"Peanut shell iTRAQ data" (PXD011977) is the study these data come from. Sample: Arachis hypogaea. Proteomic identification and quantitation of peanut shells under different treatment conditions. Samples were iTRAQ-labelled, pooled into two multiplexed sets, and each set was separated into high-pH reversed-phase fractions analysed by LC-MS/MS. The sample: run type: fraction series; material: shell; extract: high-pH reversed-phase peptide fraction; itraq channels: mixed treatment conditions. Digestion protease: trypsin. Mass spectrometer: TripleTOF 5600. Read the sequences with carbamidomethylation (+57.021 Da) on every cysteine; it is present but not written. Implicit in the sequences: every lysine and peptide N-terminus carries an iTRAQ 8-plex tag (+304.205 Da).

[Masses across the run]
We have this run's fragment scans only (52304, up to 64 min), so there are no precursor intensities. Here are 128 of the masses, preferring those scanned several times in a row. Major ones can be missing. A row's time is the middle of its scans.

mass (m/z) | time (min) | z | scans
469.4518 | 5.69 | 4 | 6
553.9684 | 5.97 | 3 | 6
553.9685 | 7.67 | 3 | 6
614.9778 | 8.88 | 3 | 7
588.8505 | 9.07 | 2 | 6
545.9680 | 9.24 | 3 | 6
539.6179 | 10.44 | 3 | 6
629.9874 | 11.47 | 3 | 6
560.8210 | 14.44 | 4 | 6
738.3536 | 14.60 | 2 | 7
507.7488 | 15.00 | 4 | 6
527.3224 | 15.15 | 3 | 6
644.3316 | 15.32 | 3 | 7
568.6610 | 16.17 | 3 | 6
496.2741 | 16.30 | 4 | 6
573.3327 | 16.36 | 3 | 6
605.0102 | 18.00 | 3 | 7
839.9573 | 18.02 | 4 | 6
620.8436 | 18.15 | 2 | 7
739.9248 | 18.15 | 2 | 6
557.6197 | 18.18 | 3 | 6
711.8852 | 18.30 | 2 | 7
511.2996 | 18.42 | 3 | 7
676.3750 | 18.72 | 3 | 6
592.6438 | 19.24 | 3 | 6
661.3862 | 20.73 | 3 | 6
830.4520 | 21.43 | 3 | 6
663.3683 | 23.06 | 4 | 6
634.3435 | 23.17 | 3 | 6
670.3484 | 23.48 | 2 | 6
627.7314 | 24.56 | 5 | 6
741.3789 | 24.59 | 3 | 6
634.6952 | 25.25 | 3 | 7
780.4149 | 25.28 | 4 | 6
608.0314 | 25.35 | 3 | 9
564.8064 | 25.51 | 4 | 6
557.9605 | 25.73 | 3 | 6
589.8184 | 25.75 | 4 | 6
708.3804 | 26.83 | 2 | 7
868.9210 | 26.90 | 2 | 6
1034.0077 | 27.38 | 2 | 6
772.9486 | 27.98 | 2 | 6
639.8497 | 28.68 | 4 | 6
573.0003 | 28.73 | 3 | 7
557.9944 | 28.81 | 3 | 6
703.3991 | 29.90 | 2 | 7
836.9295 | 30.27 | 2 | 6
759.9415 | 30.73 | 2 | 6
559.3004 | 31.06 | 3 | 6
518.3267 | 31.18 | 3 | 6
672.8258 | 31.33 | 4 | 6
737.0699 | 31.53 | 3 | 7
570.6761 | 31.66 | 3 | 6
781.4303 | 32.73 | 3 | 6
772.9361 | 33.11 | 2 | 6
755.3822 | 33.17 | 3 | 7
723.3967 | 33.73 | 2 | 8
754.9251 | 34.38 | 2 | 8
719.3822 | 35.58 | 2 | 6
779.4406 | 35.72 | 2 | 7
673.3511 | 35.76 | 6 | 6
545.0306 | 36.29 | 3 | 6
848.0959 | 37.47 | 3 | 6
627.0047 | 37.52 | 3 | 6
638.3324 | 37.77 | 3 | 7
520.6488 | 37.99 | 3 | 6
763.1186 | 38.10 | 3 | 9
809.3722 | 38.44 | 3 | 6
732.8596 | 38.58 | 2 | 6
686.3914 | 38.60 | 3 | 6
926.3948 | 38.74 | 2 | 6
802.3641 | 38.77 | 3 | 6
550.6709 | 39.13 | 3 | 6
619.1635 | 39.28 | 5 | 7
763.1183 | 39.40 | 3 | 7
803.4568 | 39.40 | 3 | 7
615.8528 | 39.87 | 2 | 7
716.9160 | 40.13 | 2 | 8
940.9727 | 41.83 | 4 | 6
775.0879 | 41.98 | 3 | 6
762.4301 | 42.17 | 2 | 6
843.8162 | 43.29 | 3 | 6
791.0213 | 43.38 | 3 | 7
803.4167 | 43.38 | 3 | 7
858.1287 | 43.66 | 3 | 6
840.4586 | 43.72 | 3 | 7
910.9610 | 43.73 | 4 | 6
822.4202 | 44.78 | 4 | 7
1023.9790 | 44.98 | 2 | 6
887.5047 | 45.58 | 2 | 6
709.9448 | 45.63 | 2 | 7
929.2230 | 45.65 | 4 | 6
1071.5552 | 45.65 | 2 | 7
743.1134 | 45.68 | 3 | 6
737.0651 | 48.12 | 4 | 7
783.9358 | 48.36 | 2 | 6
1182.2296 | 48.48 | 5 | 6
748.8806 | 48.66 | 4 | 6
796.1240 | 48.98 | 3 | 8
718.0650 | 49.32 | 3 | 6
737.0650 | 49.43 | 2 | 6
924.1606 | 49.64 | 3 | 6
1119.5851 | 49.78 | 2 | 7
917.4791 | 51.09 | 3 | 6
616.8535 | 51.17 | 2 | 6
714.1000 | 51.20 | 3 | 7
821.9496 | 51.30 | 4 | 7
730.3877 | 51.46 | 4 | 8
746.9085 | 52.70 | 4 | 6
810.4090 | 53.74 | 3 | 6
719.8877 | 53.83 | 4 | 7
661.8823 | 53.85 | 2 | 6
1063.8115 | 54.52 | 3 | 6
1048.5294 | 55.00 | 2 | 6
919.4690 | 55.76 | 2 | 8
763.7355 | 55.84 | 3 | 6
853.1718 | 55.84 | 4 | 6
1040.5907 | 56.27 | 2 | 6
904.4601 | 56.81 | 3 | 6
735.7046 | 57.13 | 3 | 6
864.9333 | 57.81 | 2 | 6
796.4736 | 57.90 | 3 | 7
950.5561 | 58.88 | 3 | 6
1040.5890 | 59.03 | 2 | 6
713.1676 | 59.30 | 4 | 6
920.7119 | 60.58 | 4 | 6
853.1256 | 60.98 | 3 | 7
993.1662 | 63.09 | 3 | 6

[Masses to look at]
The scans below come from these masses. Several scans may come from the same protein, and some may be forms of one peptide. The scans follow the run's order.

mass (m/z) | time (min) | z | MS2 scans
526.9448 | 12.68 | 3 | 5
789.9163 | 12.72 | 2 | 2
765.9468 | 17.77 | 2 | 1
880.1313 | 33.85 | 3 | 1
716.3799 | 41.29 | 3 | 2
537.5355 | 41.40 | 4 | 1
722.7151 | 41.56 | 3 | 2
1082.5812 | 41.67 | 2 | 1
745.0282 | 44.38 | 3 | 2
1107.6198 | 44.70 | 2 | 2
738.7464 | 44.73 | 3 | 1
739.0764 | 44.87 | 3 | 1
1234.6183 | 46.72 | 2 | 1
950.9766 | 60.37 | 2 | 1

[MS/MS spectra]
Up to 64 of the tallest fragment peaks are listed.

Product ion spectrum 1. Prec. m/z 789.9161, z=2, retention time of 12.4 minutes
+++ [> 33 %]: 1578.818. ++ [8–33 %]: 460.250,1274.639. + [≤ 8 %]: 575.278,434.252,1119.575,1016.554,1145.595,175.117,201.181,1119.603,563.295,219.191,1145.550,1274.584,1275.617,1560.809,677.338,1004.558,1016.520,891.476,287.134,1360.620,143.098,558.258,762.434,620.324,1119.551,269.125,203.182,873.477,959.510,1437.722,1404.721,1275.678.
Candidate peptides:
- EEGGITIN[+0.9840]GVER	99%
From: Allene oxide synthase (Ahy_A10g046823, A0A445B0S3)
Peaks accounted for: 175.117 -> y1, 287.134 -> y2-NH3, 434.252 -> b1, 460.250 -> y4, 558.258 -> y5-NH3, 563.295 -> b2, 575.278 -> y5, 620.324 -> b3, 677.338 -> b4, 873.477 -> b6-H2O, 891.476 -> b6, 959.510 -> y9, 1004.558 -> b7, 1016.520 -> y10, 1119.575 -> b8, 1145.595 -> y11, 1275.678 -> b10, 1404.721 -> b11, 1578.818 -> precursor

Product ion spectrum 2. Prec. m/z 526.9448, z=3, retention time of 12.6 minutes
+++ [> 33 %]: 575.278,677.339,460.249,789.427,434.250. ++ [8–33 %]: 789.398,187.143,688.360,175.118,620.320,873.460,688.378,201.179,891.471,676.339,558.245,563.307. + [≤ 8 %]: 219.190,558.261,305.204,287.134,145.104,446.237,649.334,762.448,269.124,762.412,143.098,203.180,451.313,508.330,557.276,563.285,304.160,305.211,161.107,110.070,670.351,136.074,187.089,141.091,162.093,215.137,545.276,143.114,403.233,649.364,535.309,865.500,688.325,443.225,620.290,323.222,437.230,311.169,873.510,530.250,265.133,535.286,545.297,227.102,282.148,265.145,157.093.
The same neutral mass as scan 1, at another charge and at about the same time. The peaks in common include that scan's b1, b2, b3, b4, b6, y1, y4 and y5.
Candidate peptides:
- EEGGITIN[+0.9840]GVER	99%
From: Allene oxide synthase (Ahy_A10g046823, A0A445B0S3)
Peaks accounted for: 175.118 -> y1, 187.143 -> IT-CO internal, 215.137 -> IT internal, 287.134 -> y2-NH3, 304.160 -> y2, 305.211 -> intact tag, 403.233 -> y3, 434.250 -> b1, 443.225 -> y4-NH3, 460.249 -> y4, 535.309 -> a2, 557.276 -> y5-H2O, 558.245 -> y5-NH3, 563.307 -> b2, 575.278 -> y5, 620.320 -> b3, 670.351 -> y6-H2O, 677.339 -> b4, 688.360 -> y6, 789.398 -> y7, 873.460 -> b6-H2O, 891.471 -> b6

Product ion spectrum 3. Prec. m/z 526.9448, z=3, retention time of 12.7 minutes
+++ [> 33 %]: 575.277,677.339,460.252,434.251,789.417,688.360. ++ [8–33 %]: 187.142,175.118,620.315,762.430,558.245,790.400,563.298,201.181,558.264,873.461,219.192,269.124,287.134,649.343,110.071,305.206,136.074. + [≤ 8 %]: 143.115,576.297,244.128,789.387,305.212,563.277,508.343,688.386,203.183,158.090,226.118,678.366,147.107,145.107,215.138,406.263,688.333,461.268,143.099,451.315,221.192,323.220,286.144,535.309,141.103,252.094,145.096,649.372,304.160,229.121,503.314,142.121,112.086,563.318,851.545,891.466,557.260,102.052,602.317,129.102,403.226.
The same precursor as scan 2 and at about the same time. The peaks in common include scan 2's b4, b6, y1, y2, y3, y4, y5 and y6.
Candidate peptides:
- EEGGITIN[+0.9840]GVER	99%
From: Allene oxide synthase (Ahy_A10g046823, A0A445B0S3)
Peaks accounted for: 112.086 -> immonium R-NH3, 158.090 -> y1-NH3, 175.118 -> y1, 187.142 -> IT-CO internal, 215.138 -> IT internal, 287.134 -> y2-NH3, 304.160 -> y2, 305.212 -> intact tag, 403.226 -> y3, 406.263 -> a1, 434.251 -> b1, 460.252 -> y4, 535.309 -> a2, 557.260 -> y5-H2O, 558.245 -> y5-NH3, 563.298 -> b2, 575.277 -> y5, 602.317 -> b3-H2O, 620.315 -> b3, 649.343 -> a4, 677.339 -> b4, 688.360 -> y6, 789.417 -> y7, 873.461 -> b6-H2O, 891.466 -> b6

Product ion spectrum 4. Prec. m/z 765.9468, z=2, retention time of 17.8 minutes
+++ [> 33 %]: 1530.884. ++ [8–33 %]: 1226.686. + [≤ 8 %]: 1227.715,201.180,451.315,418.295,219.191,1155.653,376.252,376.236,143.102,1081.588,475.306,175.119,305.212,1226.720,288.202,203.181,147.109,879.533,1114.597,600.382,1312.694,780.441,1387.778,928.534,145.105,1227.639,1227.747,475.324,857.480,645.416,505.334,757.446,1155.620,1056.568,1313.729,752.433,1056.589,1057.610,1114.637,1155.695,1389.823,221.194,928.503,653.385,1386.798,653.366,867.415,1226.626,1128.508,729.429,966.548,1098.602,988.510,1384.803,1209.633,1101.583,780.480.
Candidate peptides:
- AVQAQEGIAALR	99%
From: a variant or close relative of Uncharacterized protein (Ahy_A06g028190, A0A445CQH5)
Peaks accounted for: 175.119 -> y1, 288.202 -> y2, 305.212 -> intact tag, 376.252 -> b1, 475.324 -> b2, 600.382 -> y6, 729.429 -> y7, 757.446 -> precursor-NH3++, 857.480 -> y8, 928.534 -> y9, 1056.589 -> y10, 1155.620 -> b9-NH3, 1155.653 -> y11, 1226.686 -> b10-NH3

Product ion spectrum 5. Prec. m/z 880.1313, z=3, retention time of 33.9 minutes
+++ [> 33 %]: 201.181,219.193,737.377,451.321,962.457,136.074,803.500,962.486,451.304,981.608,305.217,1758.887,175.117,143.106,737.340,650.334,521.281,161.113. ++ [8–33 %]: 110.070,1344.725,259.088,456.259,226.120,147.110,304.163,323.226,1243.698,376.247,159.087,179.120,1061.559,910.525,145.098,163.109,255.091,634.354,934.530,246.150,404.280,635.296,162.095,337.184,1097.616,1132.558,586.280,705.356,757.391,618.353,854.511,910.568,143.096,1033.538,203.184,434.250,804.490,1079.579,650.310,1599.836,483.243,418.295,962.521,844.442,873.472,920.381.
Candidate peptides: none found

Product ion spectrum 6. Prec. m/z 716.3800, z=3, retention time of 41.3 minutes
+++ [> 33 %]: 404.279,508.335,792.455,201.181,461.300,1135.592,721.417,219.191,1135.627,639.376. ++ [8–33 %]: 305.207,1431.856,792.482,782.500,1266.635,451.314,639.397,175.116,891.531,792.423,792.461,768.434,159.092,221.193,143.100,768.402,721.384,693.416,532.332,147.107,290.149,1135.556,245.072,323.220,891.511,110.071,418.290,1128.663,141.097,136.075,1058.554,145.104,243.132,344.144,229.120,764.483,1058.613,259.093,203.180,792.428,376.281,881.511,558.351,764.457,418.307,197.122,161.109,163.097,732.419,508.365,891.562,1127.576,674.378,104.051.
Candidate peptides:
- VGPYAVEDMIEMGK	99%
From: Porphobilinogen deaminase, chloroplastic (Ahy_A05g024754, A0A445D6W1)
Peaks accounted for: 104.051 -> immonium M, 136.075 -> immonium Y, 243.132 -> IE internal, 344.144 -> VED internal, 376.281 -> a1, 404.279 -> b1, 451.314 -> y1, 461.300 -> b2, 508.335 -> y2, 558.351 -> b3, 639.376 -> y3, 721.417 -> b4, 764.457 -> a5, 768.434 -> y4, 792.455 -> b5, 881.511 -> y5, 891.531 -> b6, 1127.576 -> y7, 1135.592 -> b8, 1266.635 -> b9

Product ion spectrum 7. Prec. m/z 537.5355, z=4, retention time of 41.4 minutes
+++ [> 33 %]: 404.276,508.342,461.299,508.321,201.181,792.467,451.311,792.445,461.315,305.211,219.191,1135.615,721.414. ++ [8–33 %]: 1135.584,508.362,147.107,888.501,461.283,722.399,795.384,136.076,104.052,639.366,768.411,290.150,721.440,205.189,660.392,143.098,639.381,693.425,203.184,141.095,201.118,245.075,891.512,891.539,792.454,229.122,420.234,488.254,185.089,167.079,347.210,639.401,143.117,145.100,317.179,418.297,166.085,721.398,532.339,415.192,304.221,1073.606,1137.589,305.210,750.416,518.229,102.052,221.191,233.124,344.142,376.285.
Same neutral mass as scan 6, at another charge and at about the same time. The peaks in common include that scan's b2, b4, b5, b6, b8, y1, y2 and y3.
Candidate peptides:
- VGPYAVEDMIEMGK	99%
From: Porphobilinogen deaminase, chloroplastic (Ahy_A05g024754, A0A445D6W1)
Peaks accounted for: 104.052 -> immonium M, 136.076 -> immonium Y, 305.210 -> intact tag, 344.142 -> VED internal, 376.285 -> a1, 404.276 -> b1, 451.311 -> y1, 461.299 -> b2, 508.342 -> y2, 639.381 -> y3, 721.414 -> b4, 750.416 -> y4-H2O, 768.411 -> y4, 792.454 -> b5, 795.384 -> y11++, 891.512 -> b6, 1135.584 -> b8

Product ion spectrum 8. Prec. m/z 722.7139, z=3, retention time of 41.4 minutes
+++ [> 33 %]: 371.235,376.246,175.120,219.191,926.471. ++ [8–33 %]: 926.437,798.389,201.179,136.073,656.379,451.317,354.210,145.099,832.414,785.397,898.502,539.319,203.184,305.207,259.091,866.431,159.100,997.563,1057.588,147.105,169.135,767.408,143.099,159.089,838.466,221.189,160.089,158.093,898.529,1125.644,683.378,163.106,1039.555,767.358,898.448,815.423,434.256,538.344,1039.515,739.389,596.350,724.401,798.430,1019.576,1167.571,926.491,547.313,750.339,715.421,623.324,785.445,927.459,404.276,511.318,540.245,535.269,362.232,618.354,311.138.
Candidate peptides:
- AYGSDQIQ[+0.9840]VLEGLDPVR isolated at M+1	85%
- something else	15%
From: DNA gyrase subunit B (Ahy_A06g026900, A0A445CM04)
Peaks accounted for: 136.073 -> immonium Y, 158.093 -> y1-NH3, 175.120 -> y1, 354.210 -> y3-NH3, 371.235 -> y3, 376.246 -> b1, 511.318 -> a2, 539.319 -> b2, 656.379 -> y6, 683.378 -> b4, 767.408 -> y7-H2O, 785.397 -> y14++, 798.389 -> b5, 898.502 -> y8, 926.437 -> b6, 997.563 -> y9, 1039.555 -> b7

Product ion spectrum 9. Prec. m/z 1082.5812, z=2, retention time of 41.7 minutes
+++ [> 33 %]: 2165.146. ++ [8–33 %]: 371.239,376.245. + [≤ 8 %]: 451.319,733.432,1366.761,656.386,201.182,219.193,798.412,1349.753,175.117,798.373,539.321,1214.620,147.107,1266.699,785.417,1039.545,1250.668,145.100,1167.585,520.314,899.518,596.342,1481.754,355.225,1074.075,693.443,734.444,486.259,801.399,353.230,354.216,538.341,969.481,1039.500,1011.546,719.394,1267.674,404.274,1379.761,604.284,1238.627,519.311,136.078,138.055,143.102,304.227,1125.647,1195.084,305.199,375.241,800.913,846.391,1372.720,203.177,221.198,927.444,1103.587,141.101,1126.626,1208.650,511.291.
Candidate peptides:
- AYGSDQIQVLEGLDPVR	99%
From: DNA gyrase subunit B (Ahy_A06g026900, A0A445CM04)
Peaks accounted for: 136.078 -> immonium Y, 175.117 -> y1, 353.230 -> y3-H2O, 354.216 -> y3-NH3, 371.239 -> y3, 376.245 -> b1, 486.259 -> y4, 539.321 -> b2, 596.342 -> b3, 656.386 -> y6, 785.417 -> y7, 1011.546 -> a7, 1039.545 -> b7, 1074.075 -> precursor-NH3++, 1125.647 -> y10, 1167.585 -> b8, 1349.753 -> y12-NH3, 1366.761 -> y12, 1379.761 -> b10

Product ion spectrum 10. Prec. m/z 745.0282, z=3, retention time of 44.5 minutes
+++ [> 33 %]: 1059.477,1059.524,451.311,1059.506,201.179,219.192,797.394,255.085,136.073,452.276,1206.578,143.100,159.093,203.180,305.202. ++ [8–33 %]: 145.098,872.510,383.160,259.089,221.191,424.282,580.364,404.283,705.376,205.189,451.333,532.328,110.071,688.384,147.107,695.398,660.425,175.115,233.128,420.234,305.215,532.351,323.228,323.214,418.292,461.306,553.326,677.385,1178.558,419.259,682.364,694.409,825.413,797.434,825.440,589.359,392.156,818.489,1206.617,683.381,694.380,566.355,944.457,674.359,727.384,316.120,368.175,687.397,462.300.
Candidate peptides:
- FTEDFDFMAMNEK	99%
From: Protein decapping 5 (Ahy_B04g072343, A0A444ZN50)
Peaks accounted for: 424.282 -> a1, 451.311 -> y1, 452.276 -> b1, 553.326 -> b2, 580.364 -> y2, 677.385 -> y3-NH3, 682.364 -> b3, 694.409 -> y3, 797.394 -> b4, 825.440 -> y4, 944.457 -> b5, 1059.506 -> b6, 1178.558 -> a7, 1206.578 -> b7

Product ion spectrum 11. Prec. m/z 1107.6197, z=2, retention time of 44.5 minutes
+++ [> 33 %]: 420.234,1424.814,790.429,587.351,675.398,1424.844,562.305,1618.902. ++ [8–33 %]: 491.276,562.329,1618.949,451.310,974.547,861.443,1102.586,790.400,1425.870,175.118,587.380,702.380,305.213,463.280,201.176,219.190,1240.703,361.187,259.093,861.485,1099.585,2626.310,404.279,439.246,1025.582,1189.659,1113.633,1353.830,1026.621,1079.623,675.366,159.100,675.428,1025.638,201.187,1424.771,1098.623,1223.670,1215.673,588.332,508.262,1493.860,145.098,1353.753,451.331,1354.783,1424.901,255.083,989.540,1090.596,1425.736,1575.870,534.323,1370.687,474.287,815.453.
Candidate peptides:
- DAALN[+0.9840]AIQSPLLDIGIER	99%
From: Uncharacterized protein (Ahy_A06g028190, A0A445CQH5)
Peaks accounted for: 175.118 -> y1, 305.213 -> intact tag, 420.234 -> b1, 463.280 -> a2, 491.276 -> b2, 534.323 -> a3, 562.305 -> b3, 587.351 -> y5, 675.398 -> b4, 702.380 -> y6, 790.429 -> b5, 815.453 -> y7, 974.547 -> b7, 1025.582 -> y9, 1098.623 -> precursor-H2O++, 1102.586 -> b8, 1189.659 -> b9, 1223.670 -> y11-NH3, 1240.703 -> y11, 1353.753 -> y12, 1424.814 -> y13

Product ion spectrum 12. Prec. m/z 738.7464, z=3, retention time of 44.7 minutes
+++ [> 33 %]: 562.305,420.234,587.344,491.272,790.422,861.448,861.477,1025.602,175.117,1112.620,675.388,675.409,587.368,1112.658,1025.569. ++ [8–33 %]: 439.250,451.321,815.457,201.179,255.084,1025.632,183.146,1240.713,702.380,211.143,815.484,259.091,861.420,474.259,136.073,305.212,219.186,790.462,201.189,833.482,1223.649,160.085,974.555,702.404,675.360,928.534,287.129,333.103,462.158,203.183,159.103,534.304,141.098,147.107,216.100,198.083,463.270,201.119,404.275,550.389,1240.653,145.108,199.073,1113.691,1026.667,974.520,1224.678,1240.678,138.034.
The same neutral mass as scan 11, in a different charge state and at about the same time. The peaks in common include that scan's b5, b7, y1, y5, y6, y7, y9 and y11.
Candidate peptides:
- DAALN[+0.9840]AIQSPLLDIGIER	99%
From: Uncharacterized protein (Ahy_A06g028190, A0A445CQH5)
Peaks accounted for: 175.117 -> y1, 183.146 -> PL-CO internal, 211.143 -> PL internal, 287.129 -> y2-NH3, 305.212 -> intact tag, 420.234 -> b1, 439.250 -> PLLD internal, 463.270 -> a2, 474.259 -> y4, 491.272 -> b2, 534.304 -> a3, 562.305 -> b3, 587.344 -> y5, 675.388 -> b4, 702.380 -> y6, 790.422 -> b5, 815.457 -> y7, 861.448 -> b6, 928.534 -> y8, 974.555 -> b7, 1025.602 -> y9, 1112.620 -> y10, 1223.649 -> y11-NH3, 1240.678 -> y11

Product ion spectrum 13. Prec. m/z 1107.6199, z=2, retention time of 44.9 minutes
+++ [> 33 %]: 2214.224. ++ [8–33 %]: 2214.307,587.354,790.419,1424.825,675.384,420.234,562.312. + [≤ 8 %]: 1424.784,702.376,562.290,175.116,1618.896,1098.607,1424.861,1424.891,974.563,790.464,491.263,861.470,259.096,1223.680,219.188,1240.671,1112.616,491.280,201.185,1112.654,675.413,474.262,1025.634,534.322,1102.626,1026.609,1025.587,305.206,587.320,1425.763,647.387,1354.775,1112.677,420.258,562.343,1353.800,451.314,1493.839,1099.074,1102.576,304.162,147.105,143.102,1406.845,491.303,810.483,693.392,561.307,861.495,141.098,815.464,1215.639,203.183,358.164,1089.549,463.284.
The same precursor as scan 11 and at about the same time. Shared peaks include that scan's b5, b7, y1, y5, y6, y7, y9 and y13.
Candidate peptides:
- DAALN[+0.9840]AIQSPLLDIGIER	98%
From: Uncharacterized protein (Ahy_A06g028190, A0A445CQH5)
Peaks accounted for: 175.116 -> y1, 304.162 -> y2, 420.234 -> b1, 463.284 -> a2, 474.262 -> y4, 491.280 -> b2, 534.322 -> a3, 562.312 -> b3, 587.354 -> y5, 702.376 -> y6, 790.419 -> b5, 815.464 -> y7, 861.470 -> b6, 974.563 -> b7, 1025.587 -> y9, 1098.607 -> precursor-H2O++, 1102.626 -> b8, 1112.616 -> y10, 1223.680 -> y11-NH3, 1240.671 -> y11, 1353.800 -> y12, 1424.825 -> y13, 2214.224 -> precursor

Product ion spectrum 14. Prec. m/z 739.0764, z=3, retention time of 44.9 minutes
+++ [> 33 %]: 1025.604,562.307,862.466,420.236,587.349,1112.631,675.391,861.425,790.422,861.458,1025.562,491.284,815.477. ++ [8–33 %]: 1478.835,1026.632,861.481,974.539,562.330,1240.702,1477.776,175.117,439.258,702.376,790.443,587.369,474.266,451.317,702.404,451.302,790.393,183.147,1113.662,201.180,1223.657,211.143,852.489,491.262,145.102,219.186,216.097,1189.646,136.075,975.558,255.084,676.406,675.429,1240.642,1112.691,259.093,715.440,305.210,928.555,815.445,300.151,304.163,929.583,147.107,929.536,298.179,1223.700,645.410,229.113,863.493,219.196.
Candidate peptides:
- DAALN[+0.9840]AIQSPLLDIGIER isolated at M+1	90%
From: Uncharacterized protein (Ahy_A06g028190, A0A445CQH5)
Peaks accounted for: 175.117 -> y1, 183.147 -> PL-CO internal, 211.143 -> PL internal, 216.097 -> QS internal, 304.163 -> y2, 305.210 -> intact tag, 420.236 -> b1, 474.266 -> y4, 491.284 -> b2, 562.307 -> b3, 587.349 -> y5, 675.391 -> b4, 702.376 -> y6, 790.422 -> b5, 815.477 -> y7, 861.458 -> b6, 862.466 -> y16++, 928.555 -> y8, 974.539 -> b7, 1025.604 -> y9, 1112.631 -> y10, 1189.646 -> b9, 1223.657 -> y11-NH3, 1240.702 -> y11

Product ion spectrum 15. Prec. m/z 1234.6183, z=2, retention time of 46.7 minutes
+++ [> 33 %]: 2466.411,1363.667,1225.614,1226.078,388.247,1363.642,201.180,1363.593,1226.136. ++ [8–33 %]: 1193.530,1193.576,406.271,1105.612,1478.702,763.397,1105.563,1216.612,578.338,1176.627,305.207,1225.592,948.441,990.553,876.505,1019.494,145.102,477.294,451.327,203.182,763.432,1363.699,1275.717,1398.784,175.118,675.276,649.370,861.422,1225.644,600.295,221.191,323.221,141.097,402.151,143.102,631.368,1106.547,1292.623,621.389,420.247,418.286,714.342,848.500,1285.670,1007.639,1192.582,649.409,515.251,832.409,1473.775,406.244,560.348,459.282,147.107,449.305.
Candidate peptides:
- TATANLNDAVSSASFNFMFR	99%
From: Allene oxide synthase (Ahy_A10g046823, A0A445B0S3)
Peaks accounted for: 175.118 -> y1, 449.305 -> a2, 459.282 -> b2-H2O, 477.294 -> b2, 578.338 -> b3, 600.295 -> y4, 621.389 -> a4, 631.368 -> b4-H2O, 649.370 -> b4, 714.342 -> y5, 763.432 -> b5, 861.422 -> y6, 876.505 -> b6, 948.441 -> y7, 990.553 -> b7, 1019.494 -> y8, 1105.563 -> b8, 1176.627 -> b9, 1193.530 -> y10, 1225.614 -> precursor-H2O++, 1226.078 -> precursor-NH3++, 1292.623 -> y11, 1363.642 -> y12, 1478.702 -> y13

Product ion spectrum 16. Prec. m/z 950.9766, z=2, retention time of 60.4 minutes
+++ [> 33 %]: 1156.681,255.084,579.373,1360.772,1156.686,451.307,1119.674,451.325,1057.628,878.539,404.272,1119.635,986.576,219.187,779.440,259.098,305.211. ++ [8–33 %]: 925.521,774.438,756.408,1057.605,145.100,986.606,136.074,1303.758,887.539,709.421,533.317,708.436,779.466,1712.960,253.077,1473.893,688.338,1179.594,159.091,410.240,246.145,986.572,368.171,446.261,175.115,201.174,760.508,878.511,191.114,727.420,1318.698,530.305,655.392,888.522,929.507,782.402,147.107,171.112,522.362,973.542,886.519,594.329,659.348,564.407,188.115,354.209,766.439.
Candidate peptides: no peptide assigned
Part of the spectrum fits: VEPGSIVAVFGLGTVGLAVAEGAK, charge 3, m/z 950.56; its peaks: 579.373 -> y3, 986.576 -> b7, 1119.674 -> y9, 1156.686 -> b9, 1303.758 -> b10, 1360.772 -> b11

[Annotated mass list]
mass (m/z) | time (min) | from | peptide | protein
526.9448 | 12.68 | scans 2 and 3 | EEGGITIN[+0.9840]GVER | Allene oxide synthase (A0A445B0S3)
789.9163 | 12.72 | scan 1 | EEGGITIN[+0.9840]GVER | Allene oxide synthase (A0A445B0S3)
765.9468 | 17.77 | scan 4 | AVQAQEGIAALR | a variant or close relative of Uncharacterized protein (A0A445CQH5)
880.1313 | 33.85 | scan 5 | unknown | -
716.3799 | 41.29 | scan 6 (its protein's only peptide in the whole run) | VGPYAVEDMIEMGK | Porphobilinogen deaminase, chloroplastic (A0A445D6W1) (rests on one peptide)
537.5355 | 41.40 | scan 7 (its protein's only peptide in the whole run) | VGPYAVEDMIEMGK | Porphobilinogen deaminase, chloroplastic (A0A445D6W1) (rests on one peptide)
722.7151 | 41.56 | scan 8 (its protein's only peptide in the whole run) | AYGSDQIQ[+0.9840]VLEGLDPVR isolated at M+1 | DNA gyrase subunit B (A0A445CM04) (rests on one peptide)
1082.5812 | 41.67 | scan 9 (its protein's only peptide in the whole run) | AYGSDQIQVLEGLDPVR | DNA gyrase subunit B (A0A445CM04) (rests on one peptide)
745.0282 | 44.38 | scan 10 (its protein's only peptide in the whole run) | FTEDFDFMAMNEK | Protein decapping 5 (A0A444ZN50) (rests on one peptide)
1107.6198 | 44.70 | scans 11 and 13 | DAALN[+0.9840]AIQSPLLDIGIER | Uncharacterized protein (A0A445CQH5)
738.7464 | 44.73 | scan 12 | DAALN[+0.9840]AIQSPLLDIGIER | Uncharacterized protein (A0A445CQH5)
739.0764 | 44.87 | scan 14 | DAALN[+0.9840]AIQSPLLDIGIER isolated at M+1 | Uncharacterized protein (A0A445CQH5)
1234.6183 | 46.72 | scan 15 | TATANLNDAVSSASFNFMFR | Allene oxide synthase (A0A445B0S3)
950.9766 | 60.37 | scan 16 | unknown | -

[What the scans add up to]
- Scans 1, 2, 3 and 15: 2 peptides of Allene oxide synthase (Ahy_A10g046823, A0A445B0S3). These scans cover residues 165-184 and 323-334 of its 484 residues.
- Scans 4, 11, 12, 13 and 14: 2 peptides of Uncharacterized protein (Ahy_A06g028190, A0A445CQH5) or of its close relatives.